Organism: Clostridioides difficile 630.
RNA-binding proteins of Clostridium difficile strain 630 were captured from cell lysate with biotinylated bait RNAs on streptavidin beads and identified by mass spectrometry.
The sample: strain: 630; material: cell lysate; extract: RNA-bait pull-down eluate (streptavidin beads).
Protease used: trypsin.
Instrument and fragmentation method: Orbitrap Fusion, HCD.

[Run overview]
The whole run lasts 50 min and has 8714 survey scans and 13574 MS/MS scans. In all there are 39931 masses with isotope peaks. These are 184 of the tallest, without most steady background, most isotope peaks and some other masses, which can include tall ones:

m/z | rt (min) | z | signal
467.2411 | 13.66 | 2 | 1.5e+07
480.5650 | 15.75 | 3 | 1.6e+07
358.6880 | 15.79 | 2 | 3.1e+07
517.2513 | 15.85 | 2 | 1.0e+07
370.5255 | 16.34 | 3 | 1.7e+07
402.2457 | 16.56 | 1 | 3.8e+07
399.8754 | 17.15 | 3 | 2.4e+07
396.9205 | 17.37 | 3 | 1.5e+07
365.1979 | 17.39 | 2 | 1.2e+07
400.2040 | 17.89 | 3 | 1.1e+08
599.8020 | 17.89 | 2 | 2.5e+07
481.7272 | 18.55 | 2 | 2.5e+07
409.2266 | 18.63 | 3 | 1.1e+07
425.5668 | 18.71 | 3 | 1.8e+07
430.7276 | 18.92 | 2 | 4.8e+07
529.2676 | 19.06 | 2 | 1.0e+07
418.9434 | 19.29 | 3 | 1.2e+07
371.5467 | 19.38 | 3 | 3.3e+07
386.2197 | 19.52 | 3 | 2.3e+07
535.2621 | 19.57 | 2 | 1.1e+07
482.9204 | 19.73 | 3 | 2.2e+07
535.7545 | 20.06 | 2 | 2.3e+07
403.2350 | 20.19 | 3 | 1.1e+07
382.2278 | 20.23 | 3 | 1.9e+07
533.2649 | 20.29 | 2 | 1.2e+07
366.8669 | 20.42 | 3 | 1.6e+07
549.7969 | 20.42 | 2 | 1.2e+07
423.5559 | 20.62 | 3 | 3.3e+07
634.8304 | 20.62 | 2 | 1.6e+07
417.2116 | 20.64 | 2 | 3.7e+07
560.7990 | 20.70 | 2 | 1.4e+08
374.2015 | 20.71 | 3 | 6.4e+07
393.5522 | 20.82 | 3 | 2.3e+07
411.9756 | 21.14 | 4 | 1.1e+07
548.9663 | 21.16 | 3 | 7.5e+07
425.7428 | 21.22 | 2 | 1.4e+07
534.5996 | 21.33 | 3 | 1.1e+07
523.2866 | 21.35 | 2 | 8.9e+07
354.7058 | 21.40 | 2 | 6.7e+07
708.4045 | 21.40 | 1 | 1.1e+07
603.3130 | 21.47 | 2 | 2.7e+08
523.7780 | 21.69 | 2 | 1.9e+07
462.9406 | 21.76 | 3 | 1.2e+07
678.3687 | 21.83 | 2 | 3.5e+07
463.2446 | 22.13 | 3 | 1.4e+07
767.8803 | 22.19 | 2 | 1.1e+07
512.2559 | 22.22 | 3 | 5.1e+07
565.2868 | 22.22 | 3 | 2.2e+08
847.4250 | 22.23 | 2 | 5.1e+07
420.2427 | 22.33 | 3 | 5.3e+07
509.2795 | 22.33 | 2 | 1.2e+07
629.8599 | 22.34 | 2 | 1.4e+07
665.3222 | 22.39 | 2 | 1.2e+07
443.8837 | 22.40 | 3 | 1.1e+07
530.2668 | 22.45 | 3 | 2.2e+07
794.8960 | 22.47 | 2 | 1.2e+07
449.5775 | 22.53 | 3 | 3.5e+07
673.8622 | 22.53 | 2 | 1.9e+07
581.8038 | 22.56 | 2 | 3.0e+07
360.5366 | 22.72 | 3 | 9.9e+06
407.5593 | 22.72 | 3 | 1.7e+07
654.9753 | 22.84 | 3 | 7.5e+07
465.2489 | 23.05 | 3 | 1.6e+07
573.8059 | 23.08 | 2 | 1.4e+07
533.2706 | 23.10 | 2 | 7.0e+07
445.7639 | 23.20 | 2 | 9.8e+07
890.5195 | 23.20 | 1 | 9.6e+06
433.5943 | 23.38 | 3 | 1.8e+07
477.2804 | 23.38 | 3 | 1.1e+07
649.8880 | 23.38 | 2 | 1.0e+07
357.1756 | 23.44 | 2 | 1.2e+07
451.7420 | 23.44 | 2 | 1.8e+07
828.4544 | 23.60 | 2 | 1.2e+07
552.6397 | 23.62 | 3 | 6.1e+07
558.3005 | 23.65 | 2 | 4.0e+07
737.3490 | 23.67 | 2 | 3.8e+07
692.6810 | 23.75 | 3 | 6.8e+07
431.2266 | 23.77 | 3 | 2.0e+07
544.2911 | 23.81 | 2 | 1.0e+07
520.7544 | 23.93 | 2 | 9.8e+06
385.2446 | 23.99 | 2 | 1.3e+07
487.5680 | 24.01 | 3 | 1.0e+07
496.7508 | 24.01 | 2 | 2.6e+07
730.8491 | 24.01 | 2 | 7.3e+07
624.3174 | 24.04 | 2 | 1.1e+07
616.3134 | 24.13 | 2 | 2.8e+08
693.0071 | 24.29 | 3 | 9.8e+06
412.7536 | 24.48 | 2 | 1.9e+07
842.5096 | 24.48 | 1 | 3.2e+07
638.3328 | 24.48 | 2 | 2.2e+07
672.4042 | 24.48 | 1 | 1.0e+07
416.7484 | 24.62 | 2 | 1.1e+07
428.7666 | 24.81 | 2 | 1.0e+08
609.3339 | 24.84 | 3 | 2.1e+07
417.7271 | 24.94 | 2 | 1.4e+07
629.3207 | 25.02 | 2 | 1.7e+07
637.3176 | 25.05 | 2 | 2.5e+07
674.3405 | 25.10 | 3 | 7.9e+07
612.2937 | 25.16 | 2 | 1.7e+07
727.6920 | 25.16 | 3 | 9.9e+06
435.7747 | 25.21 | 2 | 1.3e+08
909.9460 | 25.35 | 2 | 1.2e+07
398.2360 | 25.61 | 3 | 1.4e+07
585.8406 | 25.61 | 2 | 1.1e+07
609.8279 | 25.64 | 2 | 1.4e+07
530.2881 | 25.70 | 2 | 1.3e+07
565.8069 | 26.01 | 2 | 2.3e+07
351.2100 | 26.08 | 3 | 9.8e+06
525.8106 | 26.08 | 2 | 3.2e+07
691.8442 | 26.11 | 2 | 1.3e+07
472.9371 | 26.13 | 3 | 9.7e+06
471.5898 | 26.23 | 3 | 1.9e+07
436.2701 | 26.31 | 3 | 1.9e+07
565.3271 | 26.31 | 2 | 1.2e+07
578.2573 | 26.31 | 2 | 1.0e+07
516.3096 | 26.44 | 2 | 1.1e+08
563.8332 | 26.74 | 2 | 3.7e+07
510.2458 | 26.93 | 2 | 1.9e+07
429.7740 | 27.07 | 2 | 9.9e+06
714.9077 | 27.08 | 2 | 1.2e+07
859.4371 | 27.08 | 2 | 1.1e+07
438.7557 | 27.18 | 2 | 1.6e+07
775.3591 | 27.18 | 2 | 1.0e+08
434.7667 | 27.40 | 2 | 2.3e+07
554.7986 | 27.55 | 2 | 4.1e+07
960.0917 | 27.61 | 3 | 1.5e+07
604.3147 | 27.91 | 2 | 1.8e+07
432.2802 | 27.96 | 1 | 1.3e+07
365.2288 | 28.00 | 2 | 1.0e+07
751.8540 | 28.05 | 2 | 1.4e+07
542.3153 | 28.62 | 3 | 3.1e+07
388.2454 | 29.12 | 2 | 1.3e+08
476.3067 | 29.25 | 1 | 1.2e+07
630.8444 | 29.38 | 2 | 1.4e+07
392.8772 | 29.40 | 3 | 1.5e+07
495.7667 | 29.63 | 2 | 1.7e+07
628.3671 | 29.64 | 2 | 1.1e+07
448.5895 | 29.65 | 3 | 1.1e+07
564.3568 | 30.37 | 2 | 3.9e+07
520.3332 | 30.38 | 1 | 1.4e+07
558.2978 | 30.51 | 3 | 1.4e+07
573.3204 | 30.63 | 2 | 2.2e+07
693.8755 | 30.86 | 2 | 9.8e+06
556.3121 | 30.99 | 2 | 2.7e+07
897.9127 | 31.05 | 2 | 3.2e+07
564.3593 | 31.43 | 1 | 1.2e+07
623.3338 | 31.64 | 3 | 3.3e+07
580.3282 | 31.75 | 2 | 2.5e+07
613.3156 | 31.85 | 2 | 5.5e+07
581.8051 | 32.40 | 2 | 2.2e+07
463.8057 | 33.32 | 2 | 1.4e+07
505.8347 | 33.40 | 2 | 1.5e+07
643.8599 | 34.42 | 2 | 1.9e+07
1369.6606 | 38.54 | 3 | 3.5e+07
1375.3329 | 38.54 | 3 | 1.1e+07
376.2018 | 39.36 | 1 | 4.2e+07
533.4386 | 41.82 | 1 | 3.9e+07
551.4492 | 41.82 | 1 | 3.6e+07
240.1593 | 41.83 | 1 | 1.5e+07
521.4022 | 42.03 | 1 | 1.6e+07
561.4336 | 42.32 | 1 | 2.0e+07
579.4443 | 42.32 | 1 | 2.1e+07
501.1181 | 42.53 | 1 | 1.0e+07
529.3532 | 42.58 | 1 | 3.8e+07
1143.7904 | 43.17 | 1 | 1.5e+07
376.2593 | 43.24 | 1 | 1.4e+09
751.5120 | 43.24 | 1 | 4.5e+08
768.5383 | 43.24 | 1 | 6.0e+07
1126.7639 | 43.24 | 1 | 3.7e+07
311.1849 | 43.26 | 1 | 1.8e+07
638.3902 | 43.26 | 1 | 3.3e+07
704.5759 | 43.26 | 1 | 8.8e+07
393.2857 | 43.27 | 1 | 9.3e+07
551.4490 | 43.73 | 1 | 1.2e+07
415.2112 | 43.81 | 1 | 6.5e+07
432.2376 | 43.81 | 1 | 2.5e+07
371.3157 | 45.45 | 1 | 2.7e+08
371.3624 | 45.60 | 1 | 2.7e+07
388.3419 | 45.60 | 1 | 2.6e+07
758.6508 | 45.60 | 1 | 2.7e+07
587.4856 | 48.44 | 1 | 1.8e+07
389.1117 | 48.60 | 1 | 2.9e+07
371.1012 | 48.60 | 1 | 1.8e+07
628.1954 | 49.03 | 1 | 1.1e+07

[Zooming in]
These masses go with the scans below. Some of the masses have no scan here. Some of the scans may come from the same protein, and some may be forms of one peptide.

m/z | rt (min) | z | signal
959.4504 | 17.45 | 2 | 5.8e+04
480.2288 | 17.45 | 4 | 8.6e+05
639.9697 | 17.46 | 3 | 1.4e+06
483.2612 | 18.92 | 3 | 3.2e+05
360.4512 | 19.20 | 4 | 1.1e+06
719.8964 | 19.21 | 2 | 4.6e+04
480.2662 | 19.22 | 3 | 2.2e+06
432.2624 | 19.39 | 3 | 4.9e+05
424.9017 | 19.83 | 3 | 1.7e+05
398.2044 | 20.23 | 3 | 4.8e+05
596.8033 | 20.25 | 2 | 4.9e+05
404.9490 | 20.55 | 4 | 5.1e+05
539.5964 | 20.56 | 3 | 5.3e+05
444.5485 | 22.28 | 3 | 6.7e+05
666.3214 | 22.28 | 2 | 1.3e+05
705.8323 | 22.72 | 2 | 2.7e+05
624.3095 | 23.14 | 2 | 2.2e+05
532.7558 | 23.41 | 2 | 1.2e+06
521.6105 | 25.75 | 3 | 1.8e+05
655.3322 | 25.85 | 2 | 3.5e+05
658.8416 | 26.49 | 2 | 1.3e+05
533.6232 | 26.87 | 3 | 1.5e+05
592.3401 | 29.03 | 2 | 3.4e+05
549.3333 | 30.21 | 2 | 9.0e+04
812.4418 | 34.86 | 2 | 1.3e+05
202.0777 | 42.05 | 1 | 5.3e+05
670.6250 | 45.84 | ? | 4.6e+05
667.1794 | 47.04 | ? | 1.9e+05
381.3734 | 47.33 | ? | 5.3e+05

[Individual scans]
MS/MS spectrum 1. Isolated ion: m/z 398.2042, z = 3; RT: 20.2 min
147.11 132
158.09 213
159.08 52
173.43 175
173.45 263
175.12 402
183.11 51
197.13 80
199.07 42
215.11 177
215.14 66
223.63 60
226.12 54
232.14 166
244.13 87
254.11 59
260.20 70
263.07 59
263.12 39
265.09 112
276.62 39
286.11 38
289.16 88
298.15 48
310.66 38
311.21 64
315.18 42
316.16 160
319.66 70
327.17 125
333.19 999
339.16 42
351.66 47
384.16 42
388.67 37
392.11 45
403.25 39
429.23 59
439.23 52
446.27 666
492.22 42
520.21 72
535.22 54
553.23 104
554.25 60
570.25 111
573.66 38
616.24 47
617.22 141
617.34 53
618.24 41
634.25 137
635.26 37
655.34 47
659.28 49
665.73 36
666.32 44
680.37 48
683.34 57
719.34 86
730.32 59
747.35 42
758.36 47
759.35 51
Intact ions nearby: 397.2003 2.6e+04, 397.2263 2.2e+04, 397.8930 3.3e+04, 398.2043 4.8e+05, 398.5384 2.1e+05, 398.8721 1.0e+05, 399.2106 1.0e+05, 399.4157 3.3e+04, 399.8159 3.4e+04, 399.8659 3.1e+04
Ion assignments: [(333.19, "y3+"), (446.27, "y4+"), (175.12, "y1+"), (158.09, "y1-NH3+"), (215.11, "y2-NH3+"), (232.14, "y2+"), (316.16, "y3-NH3+"), (617.22, "b5-NH3+"), (634.25, "b5+"), (570.25, "b5-CH4SO+"), (244.13, "b2+"), (197.13, "IT-H2O internal"), (520.21, "b4+"), (215.14, "IT internal"), (263.07, "DM(ox) internal"), (683.34, "b6-CH4SO+"), (226.12, "b2-H2O+"), (159.08, "TG internal"), (616.24, "b5-H2O+"), (392.11, "DM(ox)E internal"), (315.18, "y3-H2O+"), (492.22, "a4+")]
Sequence: KDM(ox)ENIITGR
Match confidence: high, 99%
Close rivals: none found
Source protein: Nad dependent epimerase/dehydratase family protein (CD630_36040, Q181K7)

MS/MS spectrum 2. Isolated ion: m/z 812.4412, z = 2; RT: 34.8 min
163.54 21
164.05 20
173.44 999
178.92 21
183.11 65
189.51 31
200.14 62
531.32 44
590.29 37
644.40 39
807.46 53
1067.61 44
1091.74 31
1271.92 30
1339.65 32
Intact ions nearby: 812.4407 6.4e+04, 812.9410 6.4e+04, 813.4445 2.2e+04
Ion assignments: [(200.14, "a2+"), (807.46, "y7+"), (1067.61, "y9+"), (531.32, "y5+"), (644.40, "y6+")]
Sequence: QVSNQFIYIGDLVK
Match confidence: fairly high, 90%
Close rivals: none found
Source protein: Nad dependent epimerase/dehydratase family protein (CD630_36040, Q181K7)

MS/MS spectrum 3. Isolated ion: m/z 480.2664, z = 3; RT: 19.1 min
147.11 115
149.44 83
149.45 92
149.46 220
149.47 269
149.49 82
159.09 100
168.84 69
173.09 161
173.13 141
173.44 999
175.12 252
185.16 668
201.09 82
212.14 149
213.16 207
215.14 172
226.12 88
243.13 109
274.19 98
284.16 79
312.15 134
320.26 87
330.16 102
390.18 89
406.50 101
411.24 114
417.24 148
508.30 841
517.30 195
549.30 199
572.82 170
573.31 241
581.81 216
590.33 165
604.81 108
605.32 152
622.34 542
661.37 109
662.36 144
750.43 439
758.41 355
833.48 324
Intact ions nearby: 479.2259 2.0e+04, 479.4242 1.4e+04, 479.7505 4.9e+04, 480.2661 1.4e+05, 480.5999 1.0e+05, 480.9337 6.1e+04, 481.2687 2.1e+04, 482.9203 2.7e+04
Ion assignments: [(508.30, "y4+"), (185.16, "a2+"), (622.34, "y5+"), (750.43, "y6+"), (833.48, "y7-CH4SO+"), (175.12, "y1+"), (213.16, "b2+"), (549.30, "y9++"), (517.30, "y9-CH4SO++"), (215.14, "LE-CO internal"), (605.32, "y5-NH3+"), (312.15, "LES-H2O internal"), (411.24, "y3+"), (243.13, "LE internal"), (604.81, "y10-H2O++"), (330.16, "LES internal"), (274.19, "y2+")]
Sequence: VLESIM(ox)KNPHVR
Match confidence: high, 99%
Close rivals: none found
Source protein: Nad dependent epimerase/dehydratase family protein (CD630_36040, Q181K7)

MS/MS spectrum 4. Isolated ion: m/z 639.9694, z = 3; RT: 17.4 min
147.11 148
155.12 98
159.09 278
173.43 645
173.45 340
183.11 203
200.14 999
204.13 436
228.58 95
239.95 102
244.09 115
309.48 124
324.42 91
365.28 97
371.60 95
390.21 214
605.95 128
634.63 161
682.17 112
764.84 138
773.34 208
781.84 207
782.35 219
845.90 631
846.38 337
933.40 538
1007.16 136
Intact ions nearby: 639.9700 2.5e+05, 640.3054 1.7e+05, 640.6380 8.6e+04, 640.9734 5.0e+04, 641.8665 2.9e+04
Ion assignments: [(200.14, "a2+"), (845.90, "y14++"), (933.40, "y8+"), (204.13, "y2+"), (159.09, "W immonium"), (390.21, "y3+"), (773.34, "y13-NH3++"), (781.84, "y13++"), (147.11, "y1+"), (764.84, "b13++"), (244.09, "EN internal")]
Sequence: NIKEENEKGENENWGK
Match confidence: fairly high, 90%
Close rivals: none found
Source protein: Nad dependent epimerase/dehydratase family protein (CD630_36040, Q181K7)

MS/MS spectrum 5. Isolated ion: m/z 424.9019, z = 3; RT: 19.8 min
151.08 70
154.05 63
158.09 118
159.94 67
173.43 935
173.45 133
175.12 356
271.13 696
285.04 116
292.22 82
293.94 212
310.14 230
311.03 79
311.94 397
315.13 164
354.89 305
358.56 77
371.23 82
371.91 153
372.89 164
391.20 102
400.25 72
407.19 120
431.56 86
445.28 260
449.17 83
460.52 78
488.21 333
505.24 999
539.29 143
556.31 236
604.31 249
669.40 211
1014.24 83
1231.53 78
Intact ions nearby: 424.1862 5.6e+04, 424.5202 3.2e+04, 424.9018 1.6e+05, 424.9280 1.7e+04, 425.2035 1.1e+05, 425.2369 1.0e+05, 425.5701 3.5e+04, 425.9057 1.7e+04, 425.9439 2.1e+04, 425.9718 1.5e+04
Ion assignments: [(505.24, "y4+"), (175.12, "y1+"), (488.21, "y4-NH3+"), (604.31, "y5+"), (556.31, "b5+"), (669.40, "b6+"), (315.13, "EGQ internal"), (539.29, "b5-NH3+"), (158.09, "y1-NH3+"), (391.20, "y3+"), (371.23, "b3+")]
Sequence: KLEGQLVNSER
Match confidence: high, 99%
Close rivals: none found
Source protein: Cell wall-binding protein cwp18 (cwp18, Q18AP5)

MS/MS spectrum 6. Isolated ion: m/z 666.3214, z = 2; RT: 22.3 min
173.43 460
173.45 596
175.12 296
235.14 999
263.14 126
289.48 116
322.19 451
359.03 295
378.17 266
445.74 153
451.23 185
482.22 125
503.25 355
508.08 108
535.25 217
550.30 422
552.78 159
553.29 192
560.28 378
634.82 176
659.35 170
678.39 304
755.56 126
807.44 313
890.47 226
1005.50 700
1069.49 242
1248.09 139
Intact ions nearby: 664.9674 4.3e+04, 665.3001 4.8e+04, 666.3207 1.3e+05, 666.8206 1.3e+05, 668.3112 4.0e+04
Ion assignments: [(235.14, "a2+"), (1005.50, "y8-CH4SO+"), (322.19, "y2+"), (550.30, "y4+"), (503.25, "y8-CH4SO++"), (807.44, "y6+"), (678.39, "y5+"), (175.12, "y1+"), (378.17, "b3+"), (1069.49, "y8+"), (890.47, "y7-CH4SO+"), (535.25, "y8++"), (451.23, "y3+"), (263.14, "b2+")]
Sequence: YVDM(ox)EKVEFR
Match confidence: high, 99%
Close rivals: none found
Source protein: Nad dependent epimerase/dehydratase family protein (CD630_36040, Q181K7)

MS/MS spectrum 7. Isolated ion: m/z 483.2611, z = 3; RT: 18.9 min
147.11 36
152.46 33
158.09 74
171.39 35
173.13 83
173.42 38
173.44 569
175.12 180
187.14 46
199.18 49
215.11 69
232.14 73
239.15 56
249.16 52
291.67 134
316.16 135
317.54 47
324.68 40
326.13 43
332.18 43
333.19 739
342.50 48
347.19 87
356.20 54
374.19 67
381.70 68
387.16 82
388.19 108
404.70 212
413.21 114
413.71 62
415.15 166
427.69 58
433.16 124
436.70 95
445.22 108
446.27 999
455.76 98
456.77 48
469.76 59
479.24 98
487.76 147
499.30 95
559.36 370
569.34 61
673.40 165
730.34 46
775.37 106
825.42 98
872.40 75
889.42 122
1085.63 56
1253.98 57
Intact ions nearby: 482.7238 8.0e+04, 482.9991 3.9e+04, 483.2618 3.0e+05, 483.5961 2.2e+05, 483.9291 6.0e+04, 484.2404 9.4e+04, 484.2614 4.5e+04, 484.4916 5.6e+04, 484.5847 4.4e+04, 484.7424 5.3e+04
Against scan 1, the neutral mass is about 255.17 Da heavier. Recurring here: scan 1's y1+, y2+, y3+ and y4+. Moved by the same mass: scan 1's b2+ to 499.30 (b4+ here), b4+ to 775.37 (b6+ here), b5+ to 889.42 (b7+ here).
Ion assignments: [(446.27, "y4+"), (333.19, "y3+"), (559.36, "y5+"), (175.12, "y1+"), (673.40, "y6+"), (316.16, "y3-NH3+"), (889.42, "b7+"), (445.22, "b7++"), (388.19, "b6++"), (775.37, "b6+"), (825.42, "b7-CH4SO+"), (499.30, "b4+"), (436.70, "b7-NH3++"), (872.40, "b7-NH3+"), (158.09, "y1-NH3+"), (232.14, "y2+"), (215.11, "y2-NH3+"), (239.15, "b2-NH3+")]
Sequence: VRKDM(ox)ENIITGR
Match confidence: high, 99%
Close rivals: none found
Source protein: Nad dependent epimerase/dehydratase family protein (CD630_36040, Q181K7)

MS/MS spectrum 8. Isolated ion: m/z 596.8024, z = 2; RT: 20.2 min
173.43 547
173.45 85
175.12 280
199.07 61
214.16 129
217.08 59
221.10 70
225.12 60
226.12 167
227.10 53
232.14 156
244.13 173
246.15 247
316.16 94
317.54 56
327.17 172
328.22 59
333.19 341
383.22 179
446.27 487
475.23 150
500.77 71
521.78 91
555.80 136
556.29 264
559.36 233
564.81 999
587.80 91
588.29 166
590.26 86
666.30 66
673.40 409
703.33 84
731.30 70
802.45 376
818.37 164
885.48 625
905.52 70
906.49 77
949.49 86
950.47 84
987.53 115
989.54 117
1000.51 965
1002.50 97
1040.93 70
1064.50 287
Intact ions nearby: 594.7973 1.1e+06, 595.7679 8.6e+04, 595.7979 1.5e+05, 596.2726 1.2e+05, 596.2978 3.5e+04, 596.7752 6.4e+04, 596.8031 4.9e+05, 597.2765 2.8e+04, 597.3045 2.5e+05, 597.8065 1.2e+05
The same neutral mass as scan 1, in a different charge state and at about the same time. Shared peaks include that scan's b2+, y1+, y2+, y3+ and y4+.
Ion assignments: [(564.81, "p-CH4SO++"), (1000.51, "y9-CH4SO+"), (885.48, "y8-CH4SO+"), (446.27, "y4+"), (673.40, "y6+"), (802.45, "y7+"), (333.19, "y3+"), (1064.50, "y9+"), (175.12, "y1+"), (559.36, "y5+"), (244.13, "b2+"), (327.17, "b3-CH4SO+"), (226.12, "b2-H2O+"), (588.29, "p-NH3++"), (232.14, "y2+"), (316.16, "y3-NH3+"), (587.80, "p-H2O++"), (949.49, "y8+"), (227.10, "b2-NH3+")]
Sequence: KDM(ox)ENIITGR
Match confidence: high, 99%
Close rivals: none found
Source protein: Nad dependent epimerase/dehydratase family protein (CD630_36040, Q181K7)

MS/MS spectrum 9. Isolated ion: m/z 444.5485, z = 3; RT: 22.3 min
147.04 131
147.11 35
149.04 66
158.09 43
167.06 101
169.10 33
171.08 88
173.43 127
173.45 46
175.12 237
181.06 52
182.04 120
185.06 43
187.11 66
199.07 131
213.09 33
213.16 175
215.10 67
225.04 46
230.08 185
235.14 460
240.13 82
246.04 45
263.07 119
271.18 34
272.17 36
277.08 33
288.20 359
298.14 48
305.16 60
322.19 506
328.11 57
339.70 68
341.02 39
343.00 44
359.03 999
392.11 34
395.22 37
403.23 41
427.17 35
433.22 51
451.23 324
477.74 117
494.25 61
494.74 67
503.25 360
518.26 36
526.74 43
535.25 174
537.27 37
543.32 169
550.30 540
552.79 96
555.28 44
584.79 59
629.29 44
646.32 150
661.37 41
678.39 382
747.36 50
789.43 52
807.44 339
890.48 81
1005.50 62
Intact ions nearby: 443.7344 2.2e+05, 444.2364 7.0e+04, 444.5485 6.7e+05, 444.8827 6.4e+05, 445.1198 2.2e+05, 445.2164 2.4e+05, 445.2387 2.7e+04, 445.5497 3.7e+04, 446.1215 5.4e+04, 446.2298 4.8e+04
The same neutral mass as scan 6, at another charge and at about the same time. Recurring here: that scan's y1+, y2+, y3+, y4+, y5+, y6+ and y8++.
Ion assignments: [(550.30, "y4+"), (322.19, "y2+"), (235.14, "a2+"), (678.39, "y5+"), (503.25, "y8-CH4SO++"), (807.44, "y6+"), (451.23, "y3+"), (175.12, "y1+"), (535.25, "y8++"), (263.07, "DM(ox) internal"), (477.74, "y7++"), (552.79, "y9-CH4SO++"), (890.48, "y7-CH4SO+"), (339.70, "y5++"), (215.10, "VD internal"), (187.11, "VD-CO internal"), (1005.50, "y8-CH4SO+"), (305.16, "y2-NH3+"), (584.79, "y9++"), (433.22, "y3-H2O+"), (526.74, "y8-NH3++"), (158.09, "y1-NH3+"), (661.37, "y5-NH3+"), (395.22, "y6-H2O++"), (392.11, "DM(ox)E internal"), (277.08, "M(ox)E internal")]
Sequence: YVDM(ox)EKVEFR
Match confidence: high, 99%
Close rivals: none found
Source protein: Nad dependent epimerase/dehydratase family protein (CD630_36040, Q181K7)

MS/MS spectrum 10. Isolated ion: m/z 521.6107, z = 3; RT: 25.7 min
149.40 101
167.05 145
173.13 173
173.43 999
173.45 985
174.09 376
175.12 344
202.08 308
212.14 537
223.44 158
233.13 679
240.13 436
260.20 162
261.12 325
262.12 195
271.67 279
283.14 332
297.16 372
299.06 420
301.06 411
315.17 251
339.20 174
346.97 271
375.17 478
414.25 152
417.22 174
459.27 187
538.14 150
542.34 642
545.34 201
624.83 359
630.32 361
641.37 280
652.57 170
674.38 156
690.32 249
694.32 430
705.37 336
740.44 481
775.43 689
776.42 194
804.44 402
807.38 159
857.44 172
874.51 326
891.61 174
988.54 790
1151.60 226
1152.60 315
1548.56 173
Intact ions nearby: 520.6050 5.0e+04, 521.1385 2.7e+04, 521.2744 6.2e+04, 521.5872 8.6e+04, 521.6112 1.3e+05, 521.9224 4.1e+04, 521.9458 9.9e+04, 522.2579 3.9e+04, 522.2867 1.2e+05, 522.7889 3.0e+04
Ion assignments: [(988.54, "y8+"), (775.43, "y6+"), (375.17, "PYN internal"), (174.09, "a2+"), (297.16, "b3-H2O+"), (624.83, "y10++"), (175.12, "y1+"), (874.51, "y7+"), (1152.60, "y9+ iso1"), (202.08, "b2+"), (315.17, "b3+"), (1151.60, "y9+"), (545.34, "y4+"), (674.38, "y5+")]
Sequence: NSIPYNVTEEIKR
Match confidence: high, 99%
Close rivals: none found
Source protein: Cell wall-binding protein cwp18 (cwp18, Q18AP5)

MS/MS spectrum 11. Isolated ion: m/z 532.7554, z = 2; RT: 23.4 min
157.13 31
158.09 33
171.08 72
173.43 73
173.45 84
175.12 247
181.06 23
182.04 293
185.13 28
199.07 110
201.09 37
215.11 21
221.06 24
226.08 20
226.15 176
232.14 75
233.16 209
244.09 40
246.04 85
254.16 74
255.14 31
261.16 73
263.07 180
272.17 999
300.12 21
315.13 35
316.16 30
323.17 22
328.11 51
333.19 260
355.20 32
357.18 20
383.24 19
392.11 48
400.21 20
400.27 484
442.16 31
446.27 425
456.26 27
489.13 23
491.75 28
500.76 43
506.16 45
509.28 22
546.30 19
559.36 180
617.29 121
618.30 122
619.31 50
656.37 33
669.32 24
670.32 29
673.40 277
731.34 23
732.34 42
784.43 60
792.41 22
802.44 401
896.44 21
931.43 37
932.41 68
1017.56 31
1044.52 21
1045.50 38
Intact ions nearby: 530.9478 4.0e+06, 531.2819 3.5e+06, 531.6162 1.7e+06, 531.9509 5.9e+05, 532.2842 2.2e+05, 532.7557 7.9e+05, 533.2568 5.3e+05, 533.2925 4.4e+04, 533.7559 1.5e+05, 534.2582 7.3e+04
Compared with scan 8, this peptide measures about 128.09 Da lighter. Shared peaks include scan 8's y1+, y2+, y3+, y4+, y5+, y6+ and y7+.
Ion assignments: [(446.27, "y4+"), (802.44, "y7+"), (673.40, "y6+"), (333.19, "y3+"), (175.12, "y1+"), (559.36, "y5+"), (263.07, "b2+"), (199.07, "b2-CH4SO+"), (232.14, "y2+"), (784.43, "y7-H2O+"), (328.11, "b3-CH4SO+"), (392.11, "b3+"), (506.16, "b4+"), (500.76, "p-CH4SO++"), (158.09, "y1-NH3+"), (656.37, "y6-NH3+"), (442.16, "b4-CH4SO+"), (316.16, "y3-NH3+"), (489.13, "b4-NH3+"), (215.11, "y2-NH3+"), (357.18, "ENI internal")]
Sequence: DM(ox)ENIITGR
Match confidence: high, 99%
Close rivals: none found
Source protein: Nad dependent epimerase/dehydratase family protein (CD630_36040, Q181K7)

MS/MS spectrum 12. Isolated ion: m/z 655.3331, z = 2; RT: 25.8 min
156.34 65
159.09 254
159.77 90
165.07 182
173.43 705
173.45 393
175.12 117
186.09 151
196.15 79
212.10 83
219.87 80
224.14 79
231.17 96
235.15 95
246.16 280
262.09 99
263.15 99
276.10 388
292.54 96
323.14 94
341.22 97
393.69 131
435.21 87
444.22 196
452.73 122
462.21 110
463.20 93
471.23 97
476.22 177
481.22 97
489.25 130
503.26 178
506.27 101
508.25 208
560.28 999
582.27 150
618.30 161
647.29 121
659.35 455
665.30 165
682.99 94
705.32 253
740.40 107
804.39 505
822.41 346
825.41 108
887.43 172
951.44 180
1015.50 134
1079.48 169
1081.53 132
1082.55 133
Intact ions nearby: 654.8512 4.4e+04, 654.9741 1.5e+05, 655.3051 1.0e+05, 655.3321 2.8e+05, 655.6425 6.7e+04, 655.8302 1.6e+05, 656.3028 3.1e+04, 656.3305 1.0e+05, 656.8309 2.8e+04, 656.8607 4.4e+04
Ion assignments: [(804.39, "b7+"), (705.32, "b6+"), (951.44, "b8+"), (476.22, "b8++"), (887.43, "b8-CH4SO+"), (1079.48, "b9+"), (618.30, "b5+"), (393.69, "b7-H2O++"), (489.25, "b4+"), (740.40, "b7-CH4SO+"), (506.27, "y4+"), (262.09, "b2+"), (341.22, "y3-H2O+"), (471.23, "b4-H2O+"), (231.17, "y2+")]
Sequence: M(ox)NKVESVM(ox)QIV
Match confidence: fairly high, 90%
Close rivals: none found
Source protein: Nad dependent epimerase/dehydratase family protein (CD630_36040, Q181K7)
Likely co-fragmented peptide: NAHSATTWSGQYVGGAEAR (3+, m/z 654.97): y1+ 175.12, b2+ 186.09, y2+ 246.16, b3+ 323.14, y6+ 560.28, b6+ 582.27, y7+ 659.35, y8+ 822.41

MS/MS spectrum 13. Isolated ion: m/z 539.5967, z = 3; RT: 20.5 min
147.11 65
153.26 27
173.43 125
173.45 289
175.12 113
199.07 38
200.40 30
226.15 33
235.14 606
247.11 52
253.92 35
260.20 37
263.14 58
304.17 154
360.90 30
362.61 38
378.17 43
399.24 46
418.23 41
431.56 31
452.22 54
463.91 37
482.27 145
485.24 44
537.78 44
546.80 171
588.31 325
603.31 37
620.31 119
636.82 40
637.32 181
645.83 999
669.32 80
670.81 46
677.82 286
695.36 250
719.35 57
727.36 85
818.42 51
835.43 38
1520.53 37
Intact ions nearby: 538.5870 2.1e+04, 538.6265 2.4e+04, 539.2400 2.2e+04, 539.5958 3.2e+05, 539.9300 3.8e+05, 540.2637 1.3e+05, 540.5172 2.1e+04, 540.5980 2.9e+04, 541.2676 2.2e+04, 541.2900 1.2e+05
Relative to scan 6, the neutral mass is about 285.14 Da heavier. The peaks in common include scan 6's b2+, b3+ and y1+. Moved by the same mass, divided by the ion's charge: that scan's y4+ to 835.43 (y6+ here), y8++ to 677.82 (y10++ here).
Ion assignments: [(645.83, "y10-CH4SO++"), (235.14, "a2+"), (588.31, "y9-CH4SO++"), (677.82, "y10++"), (695.36, "y11-CH4SO++"), (546.80, "y8++"), (304.17, "y4++"), (482.27, "y7++"), (620.31, "y9++"), (175.12, "y1+"), (727.36, "y11++"), (669.32, "y10-NH3++"), (263.14, "b2+"), (719.35, "y5-NH3+"), (452.22, "y10+++"), (818.42, "y6-NH3+"), (537.78, "y8-H2O++"), (485.24, "y11+++"), (378.17, "b3+"), (418.23, "y6++"), (835.43, "y6+")]
Sequence: YVDM(ox)EKVEFRER
Match confidence: high, 99%
Close rivals: none found
Source protein: Nad dependent epimerase/dehydratase family protein (CD630_36040, Q181K7)

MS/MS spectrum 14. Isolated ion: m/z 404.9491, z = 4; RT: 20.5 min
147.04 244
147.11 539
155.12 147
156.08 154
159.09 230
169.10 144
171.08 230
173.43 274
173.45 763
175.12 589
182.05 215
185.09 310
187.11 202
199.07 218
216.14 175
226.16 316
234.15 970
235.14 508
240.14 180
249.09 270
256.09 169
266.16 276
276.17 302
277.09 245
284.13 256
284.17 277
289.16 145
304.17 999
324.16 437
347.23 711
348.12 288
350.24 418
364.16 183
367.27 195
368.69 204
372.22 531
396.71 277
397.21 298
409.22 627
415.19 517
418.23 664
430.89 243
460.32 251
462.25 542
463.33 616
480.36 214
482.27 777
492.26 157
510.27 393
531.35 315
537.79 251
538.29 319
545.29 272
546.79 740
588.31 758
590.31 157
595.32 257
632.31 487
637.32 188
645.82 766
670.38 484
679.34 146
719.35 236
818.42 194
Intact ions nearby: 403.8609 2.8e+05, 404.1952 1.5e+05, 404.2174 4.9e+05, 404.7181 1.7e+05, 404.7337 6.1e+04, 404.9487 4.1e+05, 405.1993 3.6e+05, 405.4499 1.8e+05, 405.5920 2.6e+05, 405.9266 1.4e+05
The same neutral mass as scan 13, at another charge and at about the same time. Shared peaks include scan 13's y1+, y4++, y6++, y7++ and y8++.
Ion assignments: [(304.17, "y4++"), (482.27, "y7++"), (546.79, "y8++"), (418.23, "y6++"), (409.22, "y6-H2O++"), (175.12, "y1+"), (235.14, "a2+"), (538.29, "y8-NH3++"), (537.79, "y8-H2O++"), (719.35, "y5-NH3+"), (368.69, "y5++"), (818.42, "y6-NH3+"), (590.31, "y4-NH3+")]
Sequence: YVDM(ox)EKVEFRER
Match confidence: high, 99%
Close rivals: none found
Source protein: Nad dependent epimerase/dehydratase family protein (CD630_36040, Q181K7)

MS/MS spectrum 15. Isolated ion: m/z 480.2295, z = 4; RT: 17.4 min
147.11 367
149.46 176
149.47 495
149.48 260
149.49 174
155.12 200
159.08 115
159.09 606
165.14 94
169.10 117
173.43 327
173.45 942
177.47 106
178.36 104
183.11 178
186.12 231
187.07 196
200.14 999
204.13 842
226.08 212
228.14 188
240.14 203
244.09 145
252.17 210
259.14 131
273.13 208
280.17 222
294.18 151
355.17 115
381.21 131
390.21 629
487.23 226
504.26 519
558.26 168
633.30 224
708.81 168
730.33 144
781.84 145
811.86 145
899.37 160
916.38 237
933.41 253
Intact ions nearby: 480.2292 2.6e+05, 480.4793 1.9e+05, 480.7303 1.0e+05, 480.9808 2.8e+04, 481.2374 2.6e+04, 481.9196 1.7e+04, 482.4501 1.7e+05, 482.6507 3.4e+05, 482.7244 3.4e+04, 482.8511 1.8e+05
Same neutral mass as scan 4, at another charge and at about the same time. Shared peaks include that scan's y1+, y2+, y3+, y8+ and y13++.
Ion assignments: [(200.14, "a2+"), (204.13, "y2+"), (390.21, "y3+"), (159.09, "W immonium"), (504.26, "y4+"), (147.11, "y1+"), (933.41, "y8+"), (916.38, "y8-NH3+"), (186.12, "y2-H2O+"), (487.23, "y4-NH3+"), (633.30, "y5+"), (226.08, "EN-H2O internal"), (187.07, "GE internal"), (228.14, "b2+"), (708.81, "y12-NH3++"), (244.09, "EN internal"), (781.84, "y13++"), (159.08, "GE-CO internal")]
Sequence: NIKEENEKGENENWGK
Match confidence: high, 99%
Close rivals: none found
Source protein: Nad dependent epimerase/dehydratase family protein (CD630_36040, Q181K7)

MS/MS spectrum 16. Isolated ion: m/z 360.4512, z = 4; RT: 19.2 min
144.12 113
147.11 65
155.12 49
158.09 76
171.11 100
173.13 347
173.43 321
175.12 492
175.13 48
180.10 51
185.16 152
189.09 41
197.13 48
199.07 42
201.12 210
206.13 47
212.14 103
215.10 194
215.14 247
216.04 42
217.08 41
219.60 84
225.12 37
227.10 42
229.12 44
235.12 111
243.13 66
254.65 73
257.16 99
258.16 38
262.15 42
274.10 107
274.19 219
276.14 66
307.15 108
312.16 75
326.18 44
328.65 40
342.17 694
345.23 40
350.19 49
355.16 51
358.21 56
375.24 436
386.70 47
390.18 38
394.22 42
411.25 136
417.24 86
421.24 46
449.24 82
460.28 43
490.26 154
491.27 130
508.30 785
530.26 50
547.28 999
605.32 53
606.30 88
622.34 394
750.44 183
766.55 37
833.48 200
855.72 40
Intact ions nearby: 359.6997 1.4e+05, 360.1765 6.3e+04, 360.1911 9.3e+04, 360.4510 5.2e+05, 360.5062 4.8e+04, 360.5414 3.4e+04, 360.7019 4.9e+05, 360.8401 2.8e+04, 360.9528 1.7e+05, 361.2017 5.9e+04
The same neutral mass as scan 3, in a different charge state and at about the same time. The peaks in common include scan 3's y1+, y2+, y3+, y4+, y5+ and y6+.
Ion assignments: [(508.30, "y4+"), (175.12, "y1+"), (622.34, "y5+"), (274.19, "y2+"), (833.48, "y7-CH4SO+"), (750.44, "y6+"), (185.16, "a2+"), (411.25, "y3+"), (491.27, "y4-NH3+"), (257.16, "y2-NH3+"), (417.24, "y7-CH4SO++"), (449.24, "y7++"), (158.09, "y1-NH3+"), (254.65, "y4++"), (605.32, "y5-NH3+"), (206.13, "y3++"), (394.22, "y3-NH3+"), (390.18, "M(ox)KN internal")]
Sequence: VLESIM(ox)KNPHVR
Match confidence: high, 99%
Close rivals: none found
Source protein: Nad dependent epimerase/dehydratase family protein (CD630_36040, Q181K7)

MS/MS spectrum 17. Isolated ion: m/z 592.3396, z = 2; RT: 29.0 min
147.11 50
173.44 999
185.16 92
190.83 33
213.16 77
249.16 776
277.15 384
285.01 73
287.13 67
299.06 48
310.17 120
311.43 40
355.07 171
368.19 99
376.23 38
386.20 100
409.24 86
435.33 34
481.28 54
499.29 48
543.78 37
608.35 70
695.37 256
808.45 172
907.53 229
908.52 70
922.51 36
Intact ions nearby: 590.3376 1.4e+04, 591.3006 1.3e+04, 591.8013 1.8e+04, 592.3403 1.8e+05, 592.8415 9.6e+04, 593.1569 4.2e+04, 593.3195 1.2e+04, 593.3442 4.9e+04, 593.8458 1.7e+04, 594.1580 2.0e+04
Ion assignments: [(249.16, "a2+"), (277.15, "b2+"), (695.37, "y7+"), (907.53, "y9+"), (808.45, "y8+"), (310.17, "y2+"), (185.16, "IV-CO internal"), (409.24, "y3+"), (213.16, "IV internal"), (287.13, "SAGA internal"), (147.11, "y1+"), (376.23, "b3+")]
Sequence: YIVLSAGAVYK
Match confidence: high, 99%
Close rivals: none found
Source protein: Nad dependent epimerase/dehydratase family protein (CD630_36040, Q181K7)

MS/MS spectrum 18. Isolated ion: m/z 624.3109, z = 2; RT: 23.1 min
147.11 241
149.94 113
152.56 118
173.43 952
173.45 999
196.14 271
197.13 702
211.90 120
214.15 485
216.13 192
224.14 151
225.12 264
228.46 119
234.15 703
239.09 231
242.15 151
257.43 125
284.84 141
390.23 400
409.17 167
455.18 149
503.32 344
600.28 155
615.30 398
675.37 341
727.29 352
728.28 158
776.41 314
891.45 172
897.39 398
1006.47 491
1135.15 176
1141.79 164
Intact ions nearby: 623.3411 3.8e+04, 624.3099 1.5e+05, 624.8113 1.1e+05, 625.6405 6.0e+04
Ion assignments: [(234.15, "y2+"), (1006.47, "y10+"), (214.15, "a2+"), (390.23, "y4+"), (615.30, "p-H2O++"), (897.39, "b9-H2O+"), (727.29, "b7-H2O+"), (503.32, "y5+"), (675.37, "y7+"), (776.41, "y8+"), (225.12, "b2-NH3+"), (147.11, "y1+"), (216.13, "y2-H2O+"), (891.45, "y9+"), (728.28, "b7-NH3+"), (224.14, "b2-H2O+"), (242.15, "b2+"), (455.18, "b4-NH3+")]
Sequence: QLDDTGDLGVSK
Match confidence: high, 99%
Close rivals: none found
Source protein: Cell wall-binding protein cwp18 (cwp18, Q18AP5)

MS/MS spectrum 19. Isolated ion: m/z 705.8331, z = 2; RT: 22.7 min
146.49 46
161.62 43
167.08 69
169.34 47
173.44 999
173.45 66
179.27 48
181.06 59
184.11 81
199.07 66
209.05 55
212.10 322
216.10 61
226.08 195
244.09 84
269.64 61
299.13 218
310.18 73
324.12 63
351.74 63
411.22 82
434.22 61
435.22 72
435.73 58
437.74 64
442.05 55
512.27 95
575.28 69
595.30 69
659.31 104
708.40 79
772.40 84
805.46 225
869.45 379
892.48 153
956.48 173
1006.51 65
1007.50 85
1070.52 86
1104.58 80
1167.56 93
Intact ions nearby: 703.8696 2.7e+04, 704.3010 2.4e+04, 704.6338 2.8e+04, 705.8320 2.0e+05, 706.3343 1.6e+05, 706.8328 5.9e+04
Ion assignments: [(869.45, "y7+"), (299.13, "PNS internal"), (226.08, "b2-H2O+"), (956.48, "y8+"), (892.48, "y8-CH4SO+"), (659.31, "y5+"), (512.27, "y4+"), (1167.56, "y10+"), (1070.52, "y9+"), (244.09, "b2+"), (772.40, "y6+"), (411.22, "y3+"), (708.40, "y6-CH4SO+"), (310.18, "y2+"), (435.22, "y7++"), (575.28, "y10-H2O++"), (324.12, "b3-NH3+"), (216.10, "a2+")]
Sequence: ENPNSPLM(ox)TTYK
Match confidence: high, 99%
Close rivals: none found
Source protein: (R)-2-hydroxy-4-methylpentanoate CoA-transferase (hadA, Q5U921)

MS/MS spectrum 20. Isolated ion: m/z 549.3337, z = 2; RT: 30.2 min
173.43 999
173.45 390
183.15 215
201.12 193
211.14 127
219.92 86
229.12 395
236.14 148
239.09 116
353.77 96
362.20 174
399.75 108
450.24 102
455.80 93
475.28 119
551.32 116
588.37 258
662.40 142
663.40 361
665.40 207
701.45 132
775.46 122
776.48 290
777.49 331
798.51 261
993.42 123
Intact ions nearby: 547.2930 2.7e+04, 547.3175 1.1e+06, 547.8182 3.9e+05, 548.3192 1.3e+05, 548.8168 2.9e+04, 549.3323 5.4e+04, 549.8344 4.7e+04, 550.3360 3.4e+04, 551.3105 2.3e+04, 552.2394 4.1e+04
Ion assignments: [(229.12, "b2+"), (798.51, "y7+"), (588.37, "y5+"), (201.12, "a2+"), (362.20, "y3+"), (701.45, "y6+"), (475.28, "y4+"), (399.75, "y7++")]
Sequence: LDAPILLTNK
Match confidence: high, 99%
Close rivals: none found
Source protein: Cell wall-binding protein cwp18 (cwp18, Q18AP5)

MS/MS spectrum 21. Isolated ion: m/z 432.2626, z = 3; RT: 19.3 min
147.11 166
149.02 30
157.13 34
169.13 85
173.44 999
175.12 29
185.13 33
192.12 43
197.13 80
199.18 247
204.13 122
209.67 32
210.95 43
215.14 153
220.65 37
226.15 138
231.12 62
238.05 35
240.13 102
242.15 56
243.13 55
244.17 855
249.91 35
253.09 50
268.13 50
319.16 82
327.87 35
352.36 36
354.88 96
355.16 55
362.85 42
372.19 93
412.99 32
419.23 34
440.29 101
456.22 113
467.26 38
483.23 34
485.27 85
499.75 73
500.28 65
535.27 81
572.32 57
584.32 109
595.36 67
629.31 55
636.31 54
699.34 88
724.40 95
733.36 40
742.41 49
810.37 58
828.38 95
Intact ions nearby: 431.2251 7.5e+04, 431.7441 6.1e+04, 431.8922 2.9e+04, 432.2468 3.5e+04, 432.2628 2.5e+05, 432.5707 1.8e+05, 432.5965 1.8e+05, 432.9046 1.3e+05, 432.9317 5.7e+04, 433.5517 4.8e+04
Ion assignments: [(244.17, "y2+"), (147.11, "y1+"), (215.14, "a2+"), (226.15, "y2-H2O+"), (440.29, "y4+"), (724.40, "b6-H2O+"), (372.19, "EKN internal"), (485.27, "b4+"), (500.28, "KNEK internal"), (243.13, "b2+"), (742.41, "b6+"), (467.26, "b4-H2O+"), (220.65, "y4++")]
Sequence: IEKNEKIPVPK
Match confidence: high, 99%
Close rivals: none found
Source protein: Nad dependent epimerase/dehydratase family protein (CD630_36040, Q181K7)

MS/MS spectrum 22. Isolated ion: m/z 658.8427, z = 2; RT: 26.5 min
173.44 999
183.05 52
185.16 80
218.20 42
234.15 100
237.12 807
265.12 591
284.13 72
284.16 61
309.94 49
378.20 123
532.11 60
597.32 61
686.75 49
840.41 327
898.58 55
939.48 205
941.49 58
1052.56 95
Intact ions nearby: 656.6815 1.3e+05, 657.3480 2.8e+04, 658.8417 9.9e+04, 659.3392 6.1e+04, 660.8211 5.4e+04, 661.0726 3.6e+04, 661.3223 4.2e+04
Ion assignments: [(237.12, "a2+"), (265.12, "b2+"), (840.41, "y8+"), (939.48, "y9+"), (378.20, "b3+"), (234.15, "y2+"), (1052.56, "y10+"), (597.32, "y5+")]
Sequence: TYIVGGEYSISK
Match confidence: fairly high, 90%
Close rivals: none found
Source protein: Cell wall-binding protein cwp18 (cwp18, Q18AP5)

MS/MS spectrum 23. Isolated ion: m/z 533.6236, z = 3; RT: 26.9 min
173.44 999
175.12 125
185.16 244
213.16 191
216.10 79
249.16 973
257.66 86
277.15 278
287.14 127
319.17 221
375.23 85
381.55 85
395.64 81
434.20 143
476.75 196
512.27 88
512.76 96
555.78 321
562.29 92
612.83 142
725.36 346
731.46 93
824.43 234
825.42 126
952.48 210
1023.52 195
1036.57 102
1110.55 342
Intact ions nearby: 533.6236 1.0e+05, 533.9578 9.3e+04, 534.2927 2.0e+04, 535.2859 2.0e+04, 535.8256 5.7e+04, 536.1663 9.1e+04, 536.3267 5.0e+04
Compared with scan 17, this peptide measures about 415.18 Da heavier. The peaks in common include that scan's b2+. Moved by the same mass: scan 17's y1+ to 562.29 (y5+ here), y2+ to 725.36 (y6+ here), y3+ to 824.43 (y7+ here), y7+ to 1110.55 (y11+ here).
Ion assignments: [(249.16, "a2+"), (725.36, "y6+"), (1110.55, "y11+"), (555.78, "y11++"), (277.15, "b2+"), (185.16, "IV-CO internal"), (824.43, "y7+"), (319.17, "y3+"), (952.48, "y9+"), (476.75, "y9++"), (1023.52, "y10+"), (213.16, "IV internal"), (434.20, "y4+"), (287.14, "SAGA internal"), (175.12, "y1+"), (562.29, "y5+"), (512.27, "y10++"), (216.10, "SAG internal")]
Sequence: YIVLSAGAVYKDSGR
Match confidence: high, 99%
Close rivals: none found
Source protein: Nad dependent epimerase/dehydratase family protein (CD630_36040, Q181K7)

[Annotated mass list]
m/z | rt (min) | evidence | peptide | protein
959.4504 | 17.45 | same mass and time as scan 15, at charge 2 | NIKEENEKGENENWGK | Nad dependent epimerase/dehydratase family protein (Q181K7)
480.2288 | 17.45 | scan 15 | NIKEENEKGENENWGK | Nad dependent epimerase/dehydratase family protein (Q181K7)
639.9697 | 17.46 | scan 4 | NIKEENEKGENENWGK | Nad dependent epimerase/dehydratase family protein (Q181K7)
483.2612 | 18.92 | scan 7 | VRKDM(ox)ENIITGR | Nad dependent epimerase/dehydratase family protein (Q181K7)
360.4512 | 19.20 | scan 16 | VLESIM(ox)KNPHVR | Nad dependent epimerase/dehydratase family protein (Q181K7)
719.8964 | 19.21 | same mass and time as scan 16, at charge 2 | VLESIM(ox)KNPHVR | Nad dependent epimerase/dehydratase family protein (Q181K7)
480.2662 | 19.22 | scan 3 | VLESIM(ox)KNPHVR | Nad dependent epimerase/dehydratase family protein (Q181K7)
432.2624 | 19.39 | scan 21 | IEKNEKIPVPK | Nad dependent epimerase/dehydratase family protein (Q181K7)
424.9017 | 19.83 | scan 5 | KLEGQLVNSER | cwp18
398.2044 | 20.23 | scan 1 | KDM(ox)ENIITGR | Nad dependent epimerase/dehydratase family protein (Q181K7)
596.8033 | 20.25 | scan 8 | KDM(ox)ENIITGR | Nad dependent epimerase/dehydratase family protein (Q181K7)
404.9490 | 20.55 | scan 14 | YVDM(ox)EKVEFRER | Nad dependent epimerase/dehydratase family protein (Q181K7)
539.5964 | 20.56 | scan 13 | YVDM(ox)EKVEFRER | Nad dependent epimerase/dehydratase family protein (Q181K7)
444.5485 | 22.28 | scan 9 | YVDM(ox)EKVEFR | Nad dependent epimerase/dehydratase family protein (Q181K7)
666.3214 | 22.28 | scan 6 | YVDM(ox)EKVEFR | Nad dependent epimerase/dehydratase family protein (Q181K7)
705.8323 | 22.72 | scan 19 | ENPNSPLM(ox)TTYK | hadA
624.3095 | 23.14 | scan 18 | QLDDTGDLGVSK | cwp18
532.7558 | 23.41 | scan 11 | DM(ox)ENIITGR | Nad dependent epimerase/dehydratase family protein (Q181K7)
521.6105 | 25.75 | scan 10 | NSIPYNVTEEIKR | cwp18
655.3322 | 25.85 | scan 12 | M(ox)NKVESVM(ox)QIV | Nad dependent epimerase/dehydratase family protein (Q181K7)
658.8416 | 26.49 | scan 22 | TYIVGGEYSISK | cwp18
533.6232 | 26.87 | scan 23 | YIVLSAGAVYKDSGR | Nad dependent epimerase/dehydratase family protein (Q181K7)
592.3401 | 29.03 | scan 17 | YIVLSAGAVYK | Nad dependent epimerase/dehydratase family protein (Q181K7)
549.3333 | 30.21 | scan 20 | LDAPILLTNK | cwp18
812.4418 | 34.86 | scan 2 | QVSNQFIYIGDLVK | Nad dependent epimerase/dehydratase family protein (Q181K7)
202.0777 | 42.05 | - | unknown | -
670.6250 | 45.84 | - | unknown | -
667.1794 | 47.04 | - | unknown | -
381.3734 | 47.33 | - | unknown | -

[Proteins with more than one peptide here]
- Scans 1, 2, 3, 4, 6, 7, 8, 9, 11, 12, 13, 14, 15, 16, 17, 21 and 23: 12 peptides of Nad dependent epimerase/dehydratase family protein (CD630_36040, Q181K7). These scans cover residues 53-64, 95-125, 169-179, 182-207, 239-250 and 302-312 of its 312 residues.
- Scans 5, 10, 18, 20 and 22: 5 peptides of Cell wall-binding protein cwp18 (cwp18, Q18AP5). These scans cover residues 98-120, 168-179 and 229-251 of its 350 residues.